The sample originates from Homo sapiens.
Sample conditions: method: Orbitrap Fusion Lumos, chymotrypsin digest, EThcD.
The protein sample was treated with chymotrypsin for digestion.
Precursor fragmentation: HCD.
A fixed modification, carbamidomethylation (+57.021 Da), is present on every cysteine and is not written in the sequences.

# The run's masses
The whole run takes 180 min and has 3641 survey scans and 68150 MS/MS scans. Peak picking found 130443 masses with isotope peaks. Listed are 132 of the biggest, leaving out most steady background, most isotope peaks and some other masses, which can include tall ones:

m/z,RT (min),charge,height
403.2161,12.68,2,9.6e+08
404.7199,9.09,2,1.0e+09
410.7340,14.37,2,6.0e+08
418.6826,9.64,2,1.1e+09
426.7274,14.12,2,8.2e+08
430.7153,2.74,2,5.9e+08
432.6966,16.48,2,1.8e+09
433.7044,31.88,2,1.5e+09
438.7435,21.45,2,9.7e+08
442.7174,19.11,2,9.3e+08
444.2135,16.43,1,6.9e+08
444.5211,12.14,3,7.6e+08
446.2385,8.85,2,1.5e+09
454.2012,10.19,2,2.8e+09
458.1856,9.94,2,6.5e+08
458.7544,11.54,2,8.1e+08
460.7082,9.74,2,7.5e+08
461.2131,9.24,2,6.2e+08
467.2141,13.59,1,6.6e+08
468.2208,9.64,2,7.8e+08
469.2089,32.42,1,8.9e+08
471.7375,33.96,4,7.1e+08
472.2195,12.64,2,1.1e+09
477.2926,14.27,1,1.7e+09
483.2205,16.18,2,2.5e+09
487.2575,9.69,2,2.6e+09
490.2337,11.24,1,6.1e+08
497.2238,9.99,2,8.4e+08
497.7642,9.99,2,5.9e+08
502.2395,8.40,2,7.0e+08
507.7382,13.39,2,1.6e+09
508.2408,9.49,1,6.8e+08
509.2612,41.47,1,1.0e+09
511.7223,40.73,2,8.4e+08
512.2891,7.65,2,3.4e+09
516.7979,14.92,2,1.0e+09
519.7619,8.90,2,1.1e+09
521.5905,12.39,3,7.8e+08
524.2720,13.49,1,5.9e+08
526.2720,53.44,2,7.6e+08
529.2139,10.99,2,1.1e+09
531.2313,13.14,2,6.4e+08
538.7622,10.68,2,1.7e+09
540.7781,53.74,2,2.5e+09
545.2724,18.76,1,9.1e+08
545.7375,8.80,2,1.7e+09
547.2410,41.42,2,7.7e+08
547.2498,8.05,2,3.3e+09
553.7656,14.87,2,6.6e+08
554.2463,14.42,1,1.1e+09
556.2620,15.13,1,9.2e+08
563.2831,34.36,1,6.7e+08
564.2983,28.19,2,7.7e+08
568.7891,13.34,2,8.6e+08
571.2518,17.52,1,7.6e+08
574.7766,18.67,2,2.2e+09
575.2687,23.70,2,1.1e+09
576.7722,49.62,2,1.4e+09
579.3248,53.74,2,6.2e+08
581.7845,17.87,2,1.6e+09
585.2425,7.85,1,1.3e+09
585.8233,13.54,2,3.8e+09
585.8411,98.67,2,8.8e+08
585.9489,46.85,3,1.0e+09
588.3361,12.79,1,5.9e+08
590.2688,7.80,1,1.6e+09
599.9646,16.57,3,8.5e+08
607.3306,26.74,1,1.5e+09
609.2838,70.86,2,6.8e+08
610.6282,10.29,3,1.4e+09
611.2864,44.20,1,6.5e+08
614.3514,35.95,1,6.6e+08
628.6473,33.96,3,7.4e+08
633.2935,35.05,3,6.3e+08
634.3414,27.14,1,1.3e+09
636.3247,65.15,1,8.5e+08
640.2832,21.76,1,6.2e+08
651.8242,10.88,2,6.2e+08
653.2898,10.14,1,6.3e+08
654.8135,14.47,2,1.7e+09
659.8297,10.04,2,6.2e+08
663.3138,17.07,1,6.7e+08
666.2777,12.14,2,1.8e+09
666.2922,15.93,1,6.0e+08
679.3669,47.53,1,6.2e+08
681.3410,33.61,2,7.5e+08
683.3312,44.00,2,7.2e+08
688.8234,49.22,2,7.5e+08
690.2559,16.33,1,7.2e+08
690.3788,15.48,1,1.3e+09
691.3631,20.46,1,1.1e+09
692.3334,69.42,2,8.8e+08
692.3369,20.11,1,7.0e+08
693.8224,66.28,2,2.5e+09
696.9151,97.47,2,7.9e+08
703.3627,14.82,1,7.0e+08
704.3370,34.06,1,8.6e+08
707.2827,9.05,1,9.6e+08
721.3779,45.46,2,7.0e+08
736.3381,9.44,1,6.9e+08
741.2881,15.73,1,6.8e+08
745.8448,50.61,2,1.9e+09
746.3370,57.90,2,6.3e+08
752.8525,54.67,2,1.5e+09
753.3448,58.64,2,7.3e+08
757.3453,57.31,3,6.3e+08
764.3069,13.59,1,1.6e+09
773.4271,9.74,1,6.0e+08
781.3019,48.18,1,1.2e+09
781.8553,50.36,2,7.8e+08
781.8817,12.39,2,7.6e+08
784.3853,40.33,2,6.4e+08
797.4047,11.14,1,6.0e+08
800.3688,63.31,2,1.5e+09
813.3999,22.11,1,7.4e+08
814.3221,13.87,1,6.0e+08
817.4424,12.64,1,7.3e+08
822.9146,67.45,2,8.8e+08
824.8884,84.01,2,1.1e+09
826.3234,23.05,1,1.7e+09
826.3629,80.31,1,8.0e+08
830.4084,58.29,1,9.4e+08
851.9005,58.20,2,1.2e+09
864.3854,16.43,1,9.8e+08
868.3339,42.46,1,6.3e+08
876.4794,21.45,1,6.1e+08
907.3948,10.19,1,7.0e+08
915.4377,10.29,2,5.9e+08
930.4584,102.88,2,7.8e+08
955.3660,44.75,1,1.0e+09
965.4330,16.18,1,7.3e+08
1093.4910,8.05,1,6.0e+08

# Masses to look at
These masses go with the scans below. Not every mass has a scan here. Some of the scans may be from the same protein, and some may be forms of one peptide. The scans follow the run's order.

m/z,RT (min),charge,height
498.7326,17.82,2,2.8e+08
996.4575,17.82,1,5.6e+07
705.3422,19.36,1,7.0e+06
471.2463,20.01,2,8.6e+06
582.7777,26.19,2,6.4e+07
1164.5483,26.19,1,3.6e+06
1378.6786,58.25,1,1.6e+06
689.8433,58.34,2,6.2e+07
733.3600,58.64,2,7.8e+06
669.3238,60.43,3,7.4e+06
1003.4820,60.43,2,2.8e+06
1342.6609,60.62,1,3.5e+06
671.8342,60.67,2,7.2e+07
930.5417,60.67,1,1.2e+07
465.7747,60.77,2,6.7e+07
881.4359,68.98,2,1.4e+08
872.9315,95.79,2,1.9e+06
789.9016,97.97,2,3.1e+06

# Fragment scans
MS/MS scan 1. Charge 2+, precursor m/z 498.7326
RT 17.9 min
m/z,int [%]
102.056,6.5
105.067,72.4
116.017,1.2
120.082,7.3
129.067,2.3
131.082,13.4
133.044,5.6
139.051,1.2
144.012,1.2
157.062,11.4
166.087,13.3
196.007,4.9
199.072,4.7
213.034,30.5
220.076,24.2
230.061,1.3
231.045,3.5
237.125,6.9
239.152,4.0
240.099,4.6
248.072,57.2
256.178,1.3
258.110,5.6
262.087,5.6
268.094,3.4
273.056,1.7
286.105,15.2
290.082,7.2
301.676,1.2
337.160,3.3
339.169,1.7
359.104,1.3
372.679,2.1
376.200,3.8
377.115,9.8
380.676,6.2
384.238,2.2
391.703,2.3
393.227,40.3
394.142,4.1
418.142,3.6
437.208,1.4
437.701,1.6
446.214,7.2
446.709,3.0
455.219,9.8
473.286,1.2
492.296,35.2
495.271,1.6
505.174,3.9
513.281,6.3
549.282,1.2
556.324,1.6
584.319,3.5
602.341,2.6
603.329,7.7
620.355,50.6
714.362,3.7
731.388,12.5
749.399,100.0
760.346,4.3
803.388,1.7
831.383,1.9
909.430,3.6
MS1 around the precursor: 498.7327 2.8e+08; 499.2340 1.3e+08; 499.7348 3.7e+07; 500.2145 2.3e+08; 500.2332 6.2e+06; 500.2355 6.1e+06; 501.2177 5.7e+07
Peak annotations:
- 166.087: y1 +F
- 237.125: y2 +A
- 393.227: y3 +R
- 492.296: y4 +V
- 620.355: y5 +Q
- 749.399: y6 +E
- 909.430: y7 +C
- 455.219: y7(2+)
- 248.072: b2 +SC
- 377.115: b3 +E
- 505.174: b4 +Q
- 760.346: b6 +VR
- 380.676: b6(2+)
- 831.383: b7 +A
- 376.200: y3-NH3
- 603.329: y5-NH3
- 731.388: y6-H2O
- 446.214: y7-H2O(2+)
- 446.709: y7-NH3(2+)
- 230.061: b2-H2O
- 359.104: b3-H2O
- 220.076: a2
- 803.388: a7
- 240.099: int EQ-H2O
- 256.178: int VR
- 258.110: int EQ
- 262.087: int CE-CO
- 290.082: int CE
- 384.238: int QVR
- 418.142: int CEQ
- 513.281: int EQVR
- 102.056: immonium E
- 120.082: immonium F
- 133.044: immonium C(cam)
Possible sequences:
1. SCEQVRAF, 0.99

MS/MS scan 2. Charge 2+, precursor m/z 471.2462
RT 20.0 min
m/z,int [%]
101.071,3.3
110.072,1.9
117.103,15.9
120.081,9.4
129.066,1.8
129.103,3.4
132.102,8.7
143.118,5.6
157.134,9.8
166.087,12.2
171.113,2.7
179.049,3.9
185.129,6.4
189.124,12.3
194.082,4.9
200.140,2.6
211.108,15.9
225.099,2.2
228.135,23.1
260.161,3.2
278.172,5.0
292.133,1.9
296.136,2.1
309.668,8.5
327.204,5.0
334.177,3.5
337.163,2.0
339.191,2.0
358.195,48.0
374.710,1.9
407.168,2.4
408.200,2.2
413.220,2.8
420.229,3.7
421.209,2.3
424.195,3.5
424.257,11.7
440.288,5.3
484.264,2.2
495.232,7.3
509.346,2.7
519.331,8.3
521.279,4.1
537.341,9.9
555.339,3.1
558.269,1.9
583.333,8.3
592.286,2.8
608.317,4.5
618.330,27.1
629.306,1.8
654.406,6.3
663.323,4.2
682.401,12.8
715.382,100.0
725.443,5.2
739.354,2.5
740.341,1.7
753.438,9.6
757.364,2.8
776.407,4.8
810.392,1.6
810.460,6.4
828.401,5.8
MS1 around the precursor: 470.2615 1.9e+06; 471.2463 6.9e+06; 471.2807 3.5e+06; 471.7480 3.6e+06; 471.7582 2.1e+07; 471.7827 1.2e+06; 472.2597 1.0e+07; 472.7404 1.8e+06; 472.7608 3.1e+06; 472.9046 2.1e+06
Peak annotations:
- 166.087: y1 +F
- 334.177: y3 +PA
- 421.209: y4 +S
- 558.269: y5 +H
- 629.306: y6 +A
- 757.364: y7 +Q
- 828.401: y8 +A
- 185.129: b2 +IA
- 521.279: b5 +QAH
- 608.317: b6 +S
- 776.407: b8 +PA
- 739.354: y7-H2O
- 740.341: y7-NH3
- 810.392: y8-H2O
- 157.134: a2
- 101.071: immonium Q
- 110.072: immonium H
- 120.081: immonium F
Possible sequences:
1. IAQAHSPAF, 0.99

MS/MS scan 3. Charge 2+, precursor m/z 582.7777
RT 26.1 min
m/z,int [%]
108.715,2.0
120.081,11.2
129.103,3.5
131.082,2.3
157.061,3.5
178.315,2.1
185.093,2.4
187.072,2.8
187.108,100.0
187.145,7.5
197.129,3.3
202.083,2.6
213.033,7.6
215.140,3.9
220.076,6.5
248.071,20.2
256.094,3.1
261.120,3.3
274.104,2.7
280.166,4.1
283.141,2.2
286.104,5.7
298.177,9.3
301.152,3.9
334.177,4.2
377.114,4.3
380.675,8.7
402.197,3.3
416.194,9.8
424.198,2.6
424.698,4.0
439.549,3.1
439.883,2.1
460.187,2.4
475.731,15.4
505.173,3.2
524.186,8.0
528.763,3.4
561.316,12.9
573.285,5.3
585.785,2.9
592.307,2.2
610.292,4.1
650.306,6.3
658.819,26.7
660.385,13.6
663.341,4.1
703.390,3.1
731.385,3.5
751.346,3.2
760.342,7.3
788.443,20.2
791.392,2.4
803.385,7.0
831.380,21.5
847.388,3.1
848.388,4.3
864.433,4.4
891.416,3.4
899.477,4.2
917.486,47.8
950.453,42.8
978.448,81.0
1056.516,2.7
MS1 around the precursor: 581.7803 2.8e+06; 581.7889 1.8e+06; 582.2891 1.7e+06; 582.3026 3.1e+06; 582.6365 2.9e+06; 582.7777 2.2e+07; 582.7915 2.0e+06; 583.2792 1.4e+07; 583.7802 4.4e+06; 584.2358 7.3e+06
Against scan 1, this peptide measures about 168.09 Da heavier. Shared peaks include that scan's b2, b3, b4, b6, b6(2+) and b7. Shifted by that mass: that scan's y1 to 334.177 (y3 here), y3 to 561.316 (y5 here), y4 to 660.385 (y6 here), y5 to 788.443 (y7 here), y6 to 917.486 (y8 here).
Peak annotations:
- 187.108: y2 +PA
- 334.177: y3 +F
- 561.316: y5 +RA
- 660.385: y6 +V
- 788.443: y7 +Q
- 917.486: y8 +E
- 248.071: b2 +SC
- 377.114: b3 +E
- 505.173: b4 +Q
- 760.342: b6 +VR
- 380.675: b6(2+)
- 831.380: b7 +A
- 416.194: b7(2+)
- 978.448: b8 +F
- 899.477: y8-H2O
- 220.076: a2
- 803.385: a7
- 950.453: a8
- 120.081: immonium F
Possible sequences:
1. SCEQVRAFPA, 0.99

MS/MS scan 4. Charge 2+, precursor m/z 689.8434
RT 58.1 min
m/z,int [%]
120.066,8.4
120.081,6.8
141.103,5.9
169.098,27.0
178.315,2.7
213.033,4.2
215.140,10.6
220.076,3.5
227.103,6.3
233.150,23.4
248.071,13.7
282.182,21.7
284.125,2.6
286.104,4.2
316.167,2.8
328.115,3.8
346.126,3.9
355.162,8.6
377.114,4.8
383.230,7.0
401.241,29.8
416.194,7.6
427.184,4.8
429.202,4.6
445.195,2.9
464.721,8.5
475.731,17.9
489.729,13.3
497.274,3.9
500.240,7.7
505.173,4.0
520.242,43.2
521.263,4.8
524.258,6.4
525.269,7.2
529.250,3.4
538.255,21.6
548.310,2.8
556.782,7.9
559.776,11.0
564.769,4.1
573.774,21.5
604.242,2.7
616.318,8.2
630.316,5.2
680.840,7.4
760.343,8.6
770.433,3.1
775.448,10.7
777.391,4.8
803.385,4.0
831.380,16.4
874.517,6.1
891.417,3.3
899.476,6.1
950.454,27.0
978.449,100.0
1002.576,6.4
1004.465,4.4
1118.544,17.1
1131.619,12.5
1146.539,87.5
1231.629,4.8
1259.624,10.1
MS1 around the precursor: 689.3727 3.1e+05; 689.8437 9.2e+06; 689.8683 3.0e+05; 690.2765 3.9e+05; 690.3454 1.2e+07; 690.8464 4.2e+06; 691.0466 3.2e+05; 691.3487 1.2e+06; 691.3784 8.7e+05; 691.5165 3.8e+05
Compared with scan 3, this peptide measures about 214.13 Da heavier. The peaks in common include that scan's b2, b3, b4, b6, b7, b7(2+) and b8. Shifted by that mass: scan 3's y2 to 401.241 (y4 here), y3 to 548.310 (y5 here), y5 to 775.448 (y7 here), y6 to 874.517 (y8 here), y7 to 1002.576 (y9 here).
Peak annotations:
- 120.066: y1 +T
- 233.150: y2 +L
- 401.241: y4 +PA
- 548.310: y5 +F
- 775.448: y7 +RA
- 874.517: y8 +V
- 1002.576: y9 +Q
- 1131.619: y10 +E
- 248.071: b2 +SC
- 377.114: b3 +E
- 505.173: b4 +Q
- 604.242: b5 +V
- 760.343: b6 +R
- 831.380: b7 +A
- 416.194: b7(2+)
- 978.449: b8 +F
- 489.729: b8(2+)
- 538.255: b9(2+) +P
- 1146.539: b10 +A
- 573.774: b10(2+)
- 1259.624: b11 +L
- 630.316: b11(2+)
- 215.140: y2-H2O
- 383.230: y4-H2O
- 529.250: b9-H2O(2+)
- 564.769: b10-H2O(2+)
- 220.076: a2
- 803.385: a7
- 950.454: a8
- 1118.544: a10
- 1231.629: a11
- 680.840: prec-H2O(2+)
- 141.103: int PA-CO
- 169.098: int PA
- 282.182: int PAL
- 316.167: int AFP
- 120.081: immonium F
Possible sequences:
1. SCEQVRAFPALT, 0.99

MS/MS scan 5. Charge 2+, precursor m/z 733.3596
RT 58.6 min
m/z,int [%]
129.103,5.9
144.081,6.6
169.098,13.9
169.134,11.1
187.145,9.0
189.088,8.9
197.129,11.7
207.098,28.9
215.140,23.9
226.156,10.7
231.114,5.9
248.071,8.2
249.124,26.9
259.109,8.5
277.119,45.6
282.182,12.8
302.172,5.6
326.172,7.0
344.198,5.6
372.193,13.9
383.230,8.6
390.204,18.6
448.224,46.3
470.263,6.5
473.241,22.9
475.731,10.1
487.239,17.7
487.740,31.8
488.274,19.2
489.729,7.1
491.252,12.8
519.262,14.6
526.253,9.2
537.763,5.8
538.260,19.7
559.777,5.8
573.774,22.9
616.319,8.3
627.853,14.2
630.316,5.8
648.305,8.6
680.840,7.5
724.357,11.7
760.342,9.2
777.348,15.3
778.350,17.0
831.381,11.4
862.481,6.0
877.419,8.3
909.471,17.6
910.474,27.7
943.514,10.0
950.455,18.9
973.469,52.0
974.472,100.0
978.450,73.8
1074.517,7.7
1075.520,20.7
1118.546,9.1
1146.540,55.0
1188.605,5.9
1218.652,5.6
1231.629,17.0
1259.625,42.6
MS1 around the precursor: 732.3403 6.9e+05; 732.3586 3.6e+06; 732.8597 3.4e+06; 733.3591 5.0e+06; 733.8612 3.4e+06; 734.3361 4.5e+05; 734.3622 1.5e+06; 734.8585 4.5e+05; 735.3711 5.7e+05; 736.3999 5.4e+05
Against scan 4, this peptide measures about 87.03 Da heavier. Recurring here: scan 4's b7, b8, b8(2+), b9(2+), b10, b10(2+), b11 and b11(2+). Shifted by that mass: that scan's y1 to 207.098 (y2 here), y4 to 488.274 (y5 here), y7 to 862.481 (y8 here), y10 to 1218.652 (y11 here).
Peak annotations:
- 207.098: y2 +TS
- 488.274: y5 +PAL
- 862.481: y8 +RAF
- 1218.652: y11 +EQV
- 248.071: b2 +SC
- 760.342: b6
- 831.381: b7 +A
- 978.450: b8 +F
- 489.729: b8(2+)
- 538.260: b9(2+) +P
- 1146.540: b10 +A
- 573.774: b10(2+)
- 1259.625: b11 +L
- 630.316: b11(2+)
- 680.840: b12(2+) +T
- 189.088: y2-H2O
- 302.172: y3-H2O
- 470.263: y5-H2O
- 950.455: a8
- 1118.546: a10
- 1231.629: a11
- 724.357: prec-H2O(2+)
- 282.182: int PAL
- 383.230: int PALT
Possible sequences:
1. SCEQVRAFPALTS, 0.99

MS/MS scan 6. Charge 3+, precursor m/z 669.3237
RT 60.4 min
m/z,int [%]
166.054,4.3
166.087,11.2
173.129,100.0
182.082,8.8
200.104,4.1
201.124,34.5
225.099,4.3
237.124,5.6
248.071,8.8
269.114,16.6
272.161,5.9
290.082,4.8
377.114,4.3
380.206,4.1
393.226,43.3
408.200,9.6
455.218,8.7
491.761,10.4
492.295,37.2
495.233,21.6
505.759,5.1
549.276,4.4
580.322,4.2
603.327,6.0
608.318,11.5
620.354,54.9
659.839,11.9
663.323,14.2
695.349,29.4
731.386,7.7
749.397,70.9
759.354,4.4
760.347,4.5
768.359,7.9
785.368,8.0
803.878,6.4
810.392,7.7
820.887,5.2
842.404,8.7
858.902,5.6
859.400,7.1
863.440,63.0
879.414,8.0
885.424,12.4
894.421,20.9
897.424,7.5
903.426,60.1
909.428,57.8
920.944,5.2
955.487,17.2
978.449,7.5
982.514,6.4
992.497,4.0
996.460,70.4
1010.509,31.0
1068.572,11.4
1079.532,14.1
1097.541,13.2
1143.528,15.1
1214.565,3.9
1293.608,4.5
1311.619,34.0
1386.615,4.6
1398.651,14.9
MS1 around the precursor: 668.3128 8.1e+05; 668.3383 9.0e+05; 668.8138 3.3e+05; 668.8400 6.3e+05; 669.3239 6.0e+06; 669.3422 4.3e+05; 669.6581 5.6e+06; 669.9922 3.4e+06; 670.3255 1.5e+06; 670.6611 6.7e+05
Relative to scan 1, this peptide measures about 1009.50 Da heavier. The peaks in common include scan 1's y1, y2, y3, y4, y5, y6, y7 and y7(2+). Shifted by that mass, divided by the ion's charge: that scan's b3 to 1386.615 (b13 here), b6(2+) to 885.424 (b16(2+) here).
Peak annotations:
- 166.087: y1 +F
- 237.124: y2 +A
- 393.226: y3 +R
- 492.295: y4 +V
- 620.354: y5 +Q
- 749.397: y6 +E
- 909.428: y7 +C
- 455.218: y7(2+)
- 996.460: y8 +S
- 1143.528: y9 +F
- 1214.565: y10 +A
- 1311.619: y11 +P
- 1398.651: y12 +S
- 768.359: y13(2+) +H
- 803.878: y14(2+) +A
- 903.426: y16(2+) +AQ
- 201.124: b2 +SI
- 272.161: b3 +A
- 608.318: b6 +QAH
- 695.349: b7 +S
- 863.440: b9 +PA
- 1010.509: b10 +F
- 505.759: b10(2+)
- 1097.541: b11 +S
- 549.276: b11(2+)
- 1386.615: b13 +CE
- 885.424: b16(2+) +QVR
- 920.944: b17(2+) +A
- 603.327: y5-NH3
- 731.386: y6-H2O
- 978.449: y8-H2O
- 1293.608: y11-H2O
- 759.354: y13-H2O(2+)
- 858.902: y15-H2O(2+)
- 859.400: y15-NH3(2+)
- 894.421: y16-H2O(2+)
- 992.497: b10-H2O
- 1079.532: b11-H2O
- 173.129: a2
- 580.322: a6
- 982.514: a10
- 663.323: prec-H2O(3+)
- 200.104: int AQ
- 225.099: int HS
- 248.071: int SC
- 290.082: int CE
- 377.114: int SCE
- 408.200: int AQAH
Possible sequences:
1. SIAQAHSPAFSCEQVRAF, 0.99

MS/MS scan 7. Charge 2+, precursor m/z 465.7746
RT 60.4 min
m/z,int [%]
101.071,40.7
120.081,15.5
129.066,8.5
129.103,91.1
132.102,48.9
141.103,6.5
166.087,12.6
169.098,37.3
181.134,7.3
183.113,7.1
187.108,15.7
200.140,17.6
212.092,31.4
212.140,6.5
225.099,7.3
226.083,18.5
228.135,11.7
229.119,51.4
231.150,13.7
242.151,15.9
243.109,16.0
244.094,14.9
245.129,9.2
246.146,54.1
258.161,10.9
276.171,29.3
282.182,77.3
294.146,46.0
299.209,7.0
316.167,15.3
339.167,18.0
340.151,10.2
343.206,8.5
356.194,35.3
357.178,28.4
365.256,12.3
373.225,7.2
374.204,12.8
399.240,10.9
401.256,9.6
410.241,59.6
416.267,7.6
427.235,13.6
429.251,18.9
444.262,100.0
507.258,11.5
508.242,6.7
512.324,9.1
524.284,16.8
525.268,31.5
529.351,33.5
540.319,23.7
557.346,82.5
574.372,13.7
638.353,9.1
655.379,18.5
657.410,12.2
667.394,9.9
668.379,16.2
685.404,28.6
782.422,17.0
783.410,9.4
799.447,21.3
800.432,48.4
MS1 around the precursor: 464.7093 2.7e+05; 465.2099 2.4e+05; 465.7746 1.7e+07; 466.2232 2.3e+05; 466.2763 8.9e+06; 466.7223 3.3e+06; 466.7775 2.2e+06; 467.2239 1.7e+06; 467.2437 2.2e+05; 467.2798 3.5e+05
Peak annotations:
- 132.102: y1 +L
- 246.146: y2 +N
- 374.204: y3 +Q
- 655.379: y6 +PAI
- 276.171: b2 +KF
- 373.225: b3 +P
- 444.262: b4 +A
- 557.346: b5 +I
- 685.404: b6 +Q
- 343.206: b6(2+)
- 799.447: b7 +N
- 228.135: y2-H2O
- 229.119: y2-NH3
- 357.178: y3-NH3
- 638.353: y6-NH3
- 258.161: b2-H2O
- 356.194: b3-NH3
- 427.235: b4-NH3
- 540.319: b5-NH3
- 667.394: b6-H2O
- 668.379: b6-NH3
- 782.422: b7-NH3
- 416.267: a4
- 529.351: a5
- 657.410: a6
- 141.103: int PA-CO
- 169.098: int PA
- 242.151: int IQ
- 243.109: int QN
- 245.129: int FP
- 282.182: int PAI
- 316.167: int FPA
- 410.241: int PAIQ
- 429.251: int FPAI
- 524.284: int PAIQN
- 101.071: immonium Q
- 120.081: immonium F
Possible sequences:
1. KFPAIQNL, 0.99

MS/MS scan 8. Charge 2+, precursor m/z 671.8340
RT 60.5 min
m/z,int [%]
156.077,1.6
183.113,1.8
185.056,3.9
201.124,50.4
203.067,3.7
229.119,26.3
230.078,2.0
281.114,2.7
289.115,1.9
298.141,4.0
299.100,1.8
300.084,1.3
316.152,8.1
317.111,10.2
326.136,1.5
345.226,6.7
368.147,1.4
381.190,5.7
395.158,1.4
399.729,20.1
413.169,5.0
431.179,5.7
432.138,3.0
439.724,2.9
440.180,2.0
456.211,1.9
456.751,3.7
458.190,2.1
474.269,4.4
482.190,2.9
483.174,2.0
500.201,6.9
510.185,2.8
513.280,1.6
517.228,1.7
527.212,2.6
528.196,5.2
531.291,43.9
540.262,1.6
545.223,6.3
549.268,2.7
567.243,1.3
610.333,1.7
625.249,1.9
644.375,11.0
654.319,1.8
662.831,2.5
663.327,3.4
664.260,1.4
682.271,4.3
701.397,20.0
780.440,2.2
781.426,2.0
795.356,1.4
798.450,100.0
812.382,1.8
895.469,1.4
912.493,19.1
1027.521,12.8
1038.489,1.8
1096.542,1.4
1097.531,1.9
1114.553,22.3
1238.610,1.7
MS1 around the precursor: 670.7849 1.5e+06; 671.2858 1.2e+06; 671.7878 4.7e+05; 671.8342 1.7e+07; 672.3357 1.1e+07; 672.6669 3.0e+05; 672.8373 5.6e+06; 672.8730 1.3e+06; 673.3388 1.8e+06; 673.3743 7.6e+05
Peak annotations:
- 345.226: y3 +RGL
- 474.269: y4 +E
- 531.291: y5 +G
- 644.375: y6 +L
- 701.397: y7 +G
- 798.450: y8 +P
- 399.729: y8(2+)
- 912.493: y9 +N
- 456.751: y9(2+)
- 1027.521: y10 +D
- 1114.553: y11 +S
- 229.119: b2 +DL
- 316.152: b3 +S
- 431.179: b4 +D
- 545.223: b5 +N
- 812.382: b8 +PGL
- 513.280: y5-H2O
- 780.440: y8-H2O
- 781.426: y8-NH3
- 895.469: y9-NH3
- 1096.542: y11-H2O
- 1097.531: y11-NH3
- 549.268: y11-NH3(2+)
- 298.141: b3-H2O
- 413.169: b4-H2O
- 527.212: b5-H2O
- 528.196: b5-NH3
- 625.249: b6-NH3
- 682.271: b7-NH3
- 795.356: b8-NH3
- 201.124: a2
- 517.228: a5
- 662.831: prec-H2O(2+)
- 663.327: prec-NH3(2+)
- 185.056: int SD-H2O
- 203.067: int SD
- 230.078: int DN
- 299.100: int SDN-H2O
- 317.111: int SDN
- 610.333: int PGLGER
Possible sequences:
1. DLSDNPGLGERGL, 0.99

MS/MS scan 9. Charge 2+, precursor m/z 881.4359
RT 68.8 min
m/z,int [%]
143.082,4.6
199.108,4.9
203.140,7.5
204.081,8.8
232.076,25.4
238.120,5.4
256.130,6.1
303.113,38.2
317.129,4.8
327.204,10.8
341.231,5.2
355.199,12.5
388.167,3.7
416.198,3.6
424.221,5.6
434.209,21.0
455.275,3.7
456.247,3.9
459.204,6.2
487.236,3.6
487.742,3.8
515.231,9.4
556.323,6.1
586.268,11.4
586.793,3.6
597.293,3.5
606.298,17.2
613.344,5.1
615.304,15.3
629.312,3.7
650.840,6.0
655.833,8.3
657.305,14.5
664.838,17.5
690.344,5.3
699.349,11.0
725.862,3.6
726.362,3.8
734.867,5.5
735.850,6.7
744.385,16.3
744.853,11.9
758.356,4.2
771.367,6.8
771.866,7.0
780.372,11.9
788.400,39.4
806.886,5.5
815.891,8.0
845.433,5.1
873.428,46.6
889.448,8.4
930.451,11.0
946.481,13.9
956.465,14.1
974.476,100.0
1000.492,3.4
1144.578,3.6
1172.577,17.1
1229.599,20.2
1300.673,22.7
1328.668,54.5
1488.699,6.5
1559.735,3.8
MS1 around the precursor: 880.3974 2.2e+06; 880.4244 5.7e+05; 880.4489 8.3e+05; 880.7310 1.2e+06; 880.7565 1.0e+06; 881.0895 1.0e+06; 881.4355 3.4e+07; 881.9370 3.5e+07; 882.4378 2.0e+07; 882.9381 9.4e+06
Peak annotations:
- 203.140: y2 +AL
- 434.209: y4 +CA
- 788.400: y8
- 889.448: y9 +T
- 341.231: b3 +ALR
- 455.275: b4 +N
- 556.323: b5 +T
- 613.344: b6 +G
- 744.385: b7 +M
- 873.428: b8 +E
- 974.476: b9 +T
- 487.742: b9(2+)
- 1172.577: b11 +PT
- 586.793: b11(2+)
- 1229.599: b12 +G
- 615.304: b12(2+)
- 1328.668: b13 +V
- 664.838: b13(2+)
- 1488.699: b14 +C
- 744.853: b14(2+)
- 1559.735: b15 +A
- 780.372: b15(2+)
- 815.891: b16(2+) +A
- 416.198: y4-H2O
- 956.465: b9-H2O
- 606.298: b12-H2O(2+)
- 655.833: b13-H2O(2+)
- 735.850: b14-H2O(2+)
- 771.367: b15-H2O(2+)
- 771.866: b15-NH3(2+)
- 806.886: b16-H2O(2+)
- 845.433: a8
- 946.481: a9
- 1144.578: a11
- 1300.673: a13
- 143.082: int AA
- 199.108: int TP
- 204.081: int CA-CO
- 232.076: int CA
- 238.120: int PTG-H2O
- 256.130: int PTG
- 303.113: int CAA
- 317.129: int GVC
- 355.199: int PTGV
- 388.167: int GVCA
- 515.231: int PTGVC
- 586.268: int PTGVCA
Possible sequences:
1. ALRNTGMETPTGVCAAL, 0.99

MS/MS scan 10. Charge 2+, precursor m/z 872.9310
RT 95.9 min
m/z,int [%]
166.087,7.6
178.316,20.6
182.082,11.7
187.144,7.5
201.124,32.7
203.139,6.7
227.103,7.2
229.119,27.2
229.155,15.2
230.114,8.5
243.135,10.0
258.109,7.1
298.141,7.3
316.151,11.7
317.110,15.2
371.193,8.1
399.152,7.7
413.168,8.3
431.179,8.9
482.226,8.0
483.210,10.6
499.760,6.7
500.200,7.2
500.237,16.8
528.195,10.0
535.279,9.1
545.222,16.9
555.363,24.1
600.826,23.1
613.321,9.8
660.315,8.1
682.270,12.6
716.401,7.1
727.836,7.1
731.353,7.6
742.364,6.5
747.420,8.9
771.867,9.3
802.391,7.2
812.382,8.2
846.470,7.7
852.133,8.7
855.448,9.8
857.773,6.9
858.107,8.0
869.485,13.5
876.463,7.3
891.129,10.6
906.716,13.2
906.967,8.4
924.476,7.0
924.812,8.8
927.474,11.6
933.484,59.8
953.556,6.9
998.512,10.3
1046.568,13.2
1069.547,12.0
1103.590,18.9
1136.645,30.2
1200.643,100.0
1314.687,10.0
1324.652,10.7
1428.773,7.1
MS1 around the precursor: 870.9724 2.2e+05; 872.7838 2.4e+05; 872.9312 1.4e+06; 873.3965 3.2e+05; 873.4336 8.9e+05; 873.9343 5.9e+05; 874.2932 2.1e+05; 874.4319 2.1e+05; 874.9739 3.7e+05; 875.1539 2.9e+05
Compared with scan 8, this peptide measures about 402.19 Da heavier. The peaks in common include that scan's b2, b3, b4, b5 and b8. Shifted by that mass: scan 8's y3 to 747.420 (y7 here), y4 to 876.463 (y8 here), y5 to 933.484 (y9 here), y6 to 1046.568 (y10 here), y7 to 1103.590 (y11 here).
Peak annotations:
- 203.139: y2 +AL
- 747.420: y7
- 876.463: y8 +E
- 933.484: y9 +G
- 1046.568: y10 +L
- 1103.590: y11 +G
- 1200.643: y12 +P
- 600.826: y12(2+)
- 1314.687: y13 +N
- 229.119: b2 +DL
- 316.151: b3 +S
- 431.179: b4 +D
- 545.222: b5 +N
- 812.382: b8 +PGL
- 1324.652: b13
- 771.867: b15(2+) +M(ox)A
- 869.485: y9-CH4SO
- 1136.645: y12-CH4SO
- 298.141: b3-H2O
- 413.168: b4-H2O
- 528.195: b5-NH3
- 682.270: b7-NH3
- 727.836: b14-NH3(2+)
- 201.124: a2
- 317.110: int SDN
Possible sequences:
1. DLSDNPGLGERGLM(ox)AAL, 0.99

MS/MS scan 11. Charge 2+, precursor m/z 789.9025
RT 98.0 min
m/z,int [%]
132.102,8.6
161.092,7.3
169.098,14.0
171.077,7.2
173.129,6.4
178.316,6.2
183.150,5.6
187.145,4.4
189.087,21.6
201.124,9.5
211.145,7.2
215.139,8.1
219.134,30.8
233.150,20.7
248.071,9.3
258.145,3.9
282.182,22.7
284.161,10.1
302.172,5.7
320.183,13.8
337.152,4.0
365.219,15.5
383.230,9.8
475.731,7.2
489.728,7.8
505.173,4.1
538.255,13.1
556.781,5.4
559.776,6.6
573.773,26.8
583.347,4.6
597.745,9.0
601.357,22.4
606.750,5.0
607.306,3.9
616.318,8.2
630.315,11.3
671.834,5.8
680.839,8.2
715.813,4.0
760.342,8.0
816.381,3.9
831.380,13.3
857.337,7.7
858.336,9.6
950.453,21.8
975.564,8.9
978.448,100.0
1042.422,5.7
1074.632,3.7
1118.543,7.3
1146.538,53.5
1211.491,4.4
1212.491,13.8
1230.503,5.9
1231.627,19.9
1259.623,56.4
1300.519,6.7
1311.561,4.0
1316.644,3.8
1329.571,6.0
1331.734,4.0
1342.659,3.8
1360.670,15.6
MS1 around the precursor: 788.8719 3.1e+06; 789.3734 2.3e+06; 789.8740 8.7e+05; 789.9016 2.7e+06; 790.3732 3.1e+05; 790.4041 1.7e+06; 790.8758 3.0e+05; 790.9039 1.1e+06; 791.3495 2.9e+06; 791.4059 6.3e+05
Compared with scan 5, this peptide measures about 113.09 Da heavier. The peaks in common include that scan's b8, b8(2+), b9(2+), b10, b10(2+), b11, b11(2+) and b12(2+). Shifted by that mass: that scan's y2 to 320.183 (y3 here), y5 to 601.357 (y6 here), y8 to 975.564 (y9 here), y11 to 1331.734 (y12 here).
Peak annotations:
- 132.102: y1 +L
- 219.134: y2 +S
- 320.183: y3 +T
- 601.357: y6 +PAL
- 975.564: y9 +RAF
- 1074.632: y10 +V
- 1331.734: y12 +EQ
- 248.071: b2 +SC
- 505.173: b4 +EQ
- 760.342: b6 +VR
- 831.380: b7 +A
- 978.448: b8 +F
- 489.728: b8(2+)
- 538.255: b9(2+) +P
- 1146.538: b10 +A
- 573.773: b10(2+)
- 1259.623: b11 +L
- 630.315: b11(2+)
- 1360.670: b12 +T
- 680.839: b12(2+)
- 201.124: y2-H2O
- 302.172: y3-H2O
- 583.347: y6-H2O
- 1342.659: b12-H2O
- 671.834: b12-H2O(2+)
- 950.453: a8
- 1118.543: a10
- 1231.627: a11
- 161.092: int TS-CO
- 169.098: int PA
- 171.077: int TS-H2O
- 187.145: int LT-CO
- 189.087: int TS
- 215.139: int LT
- 282.182: int PAL
- 383.230: int PALT
Possible sequences:
1. SCEQVRAFPALTSL, 0.99

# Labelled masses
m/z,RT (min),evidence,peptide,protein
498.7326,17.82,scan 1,SCEQVRAF,CD14
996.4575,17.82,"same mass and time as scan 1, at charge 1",SCEQVRAF,CD14
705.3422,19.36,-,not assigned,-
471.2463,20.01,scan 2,IAQAHSPAF,CD14
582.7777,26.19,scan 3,SCEQVRAFPA,CD14
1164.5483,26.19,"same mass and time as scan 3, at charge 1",SCEQVRAFPA,CD14
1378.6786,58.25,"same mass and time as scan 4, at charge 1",SCEQVRAFPALT,CD14
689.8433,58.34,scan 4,SCEQVRAFPALT,CD14
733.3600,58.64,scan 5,SCEQVRAFPALTS,CD14
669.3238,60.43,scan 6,SIAQAHSPAFSCEQVRAF,CD14
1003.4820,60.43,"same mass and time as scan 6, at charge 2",SIAQAHSPAFSCEQVRAF,CD14
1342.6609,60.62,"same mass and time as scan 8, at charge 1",DLSDNPGLGERGL,CD14
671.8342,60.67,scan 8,DLSDNPGLGERGL,CD14
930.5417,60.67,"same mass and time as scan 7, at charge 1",KFPAIQNL,CD14
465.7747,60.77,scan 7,KFPAIQNL,CD14
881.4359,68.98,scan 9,ALRNTGMETPTGVCAAL,CD14
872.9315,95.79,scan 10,DLSDNPGLGERGLM(ox)AAL,CD14
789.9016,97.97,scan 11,SCEQVRAFPALTSL,CD14

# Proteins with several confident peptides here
- Scans 1, 2, 3, 4, 5, 6, 7, 8, 9, 10 and 11: 11 peptides of Monocyte differentiation antigen CD14 (CD14, P08571). These scans cover residues 176-216 and 220-244 of its 375 residues.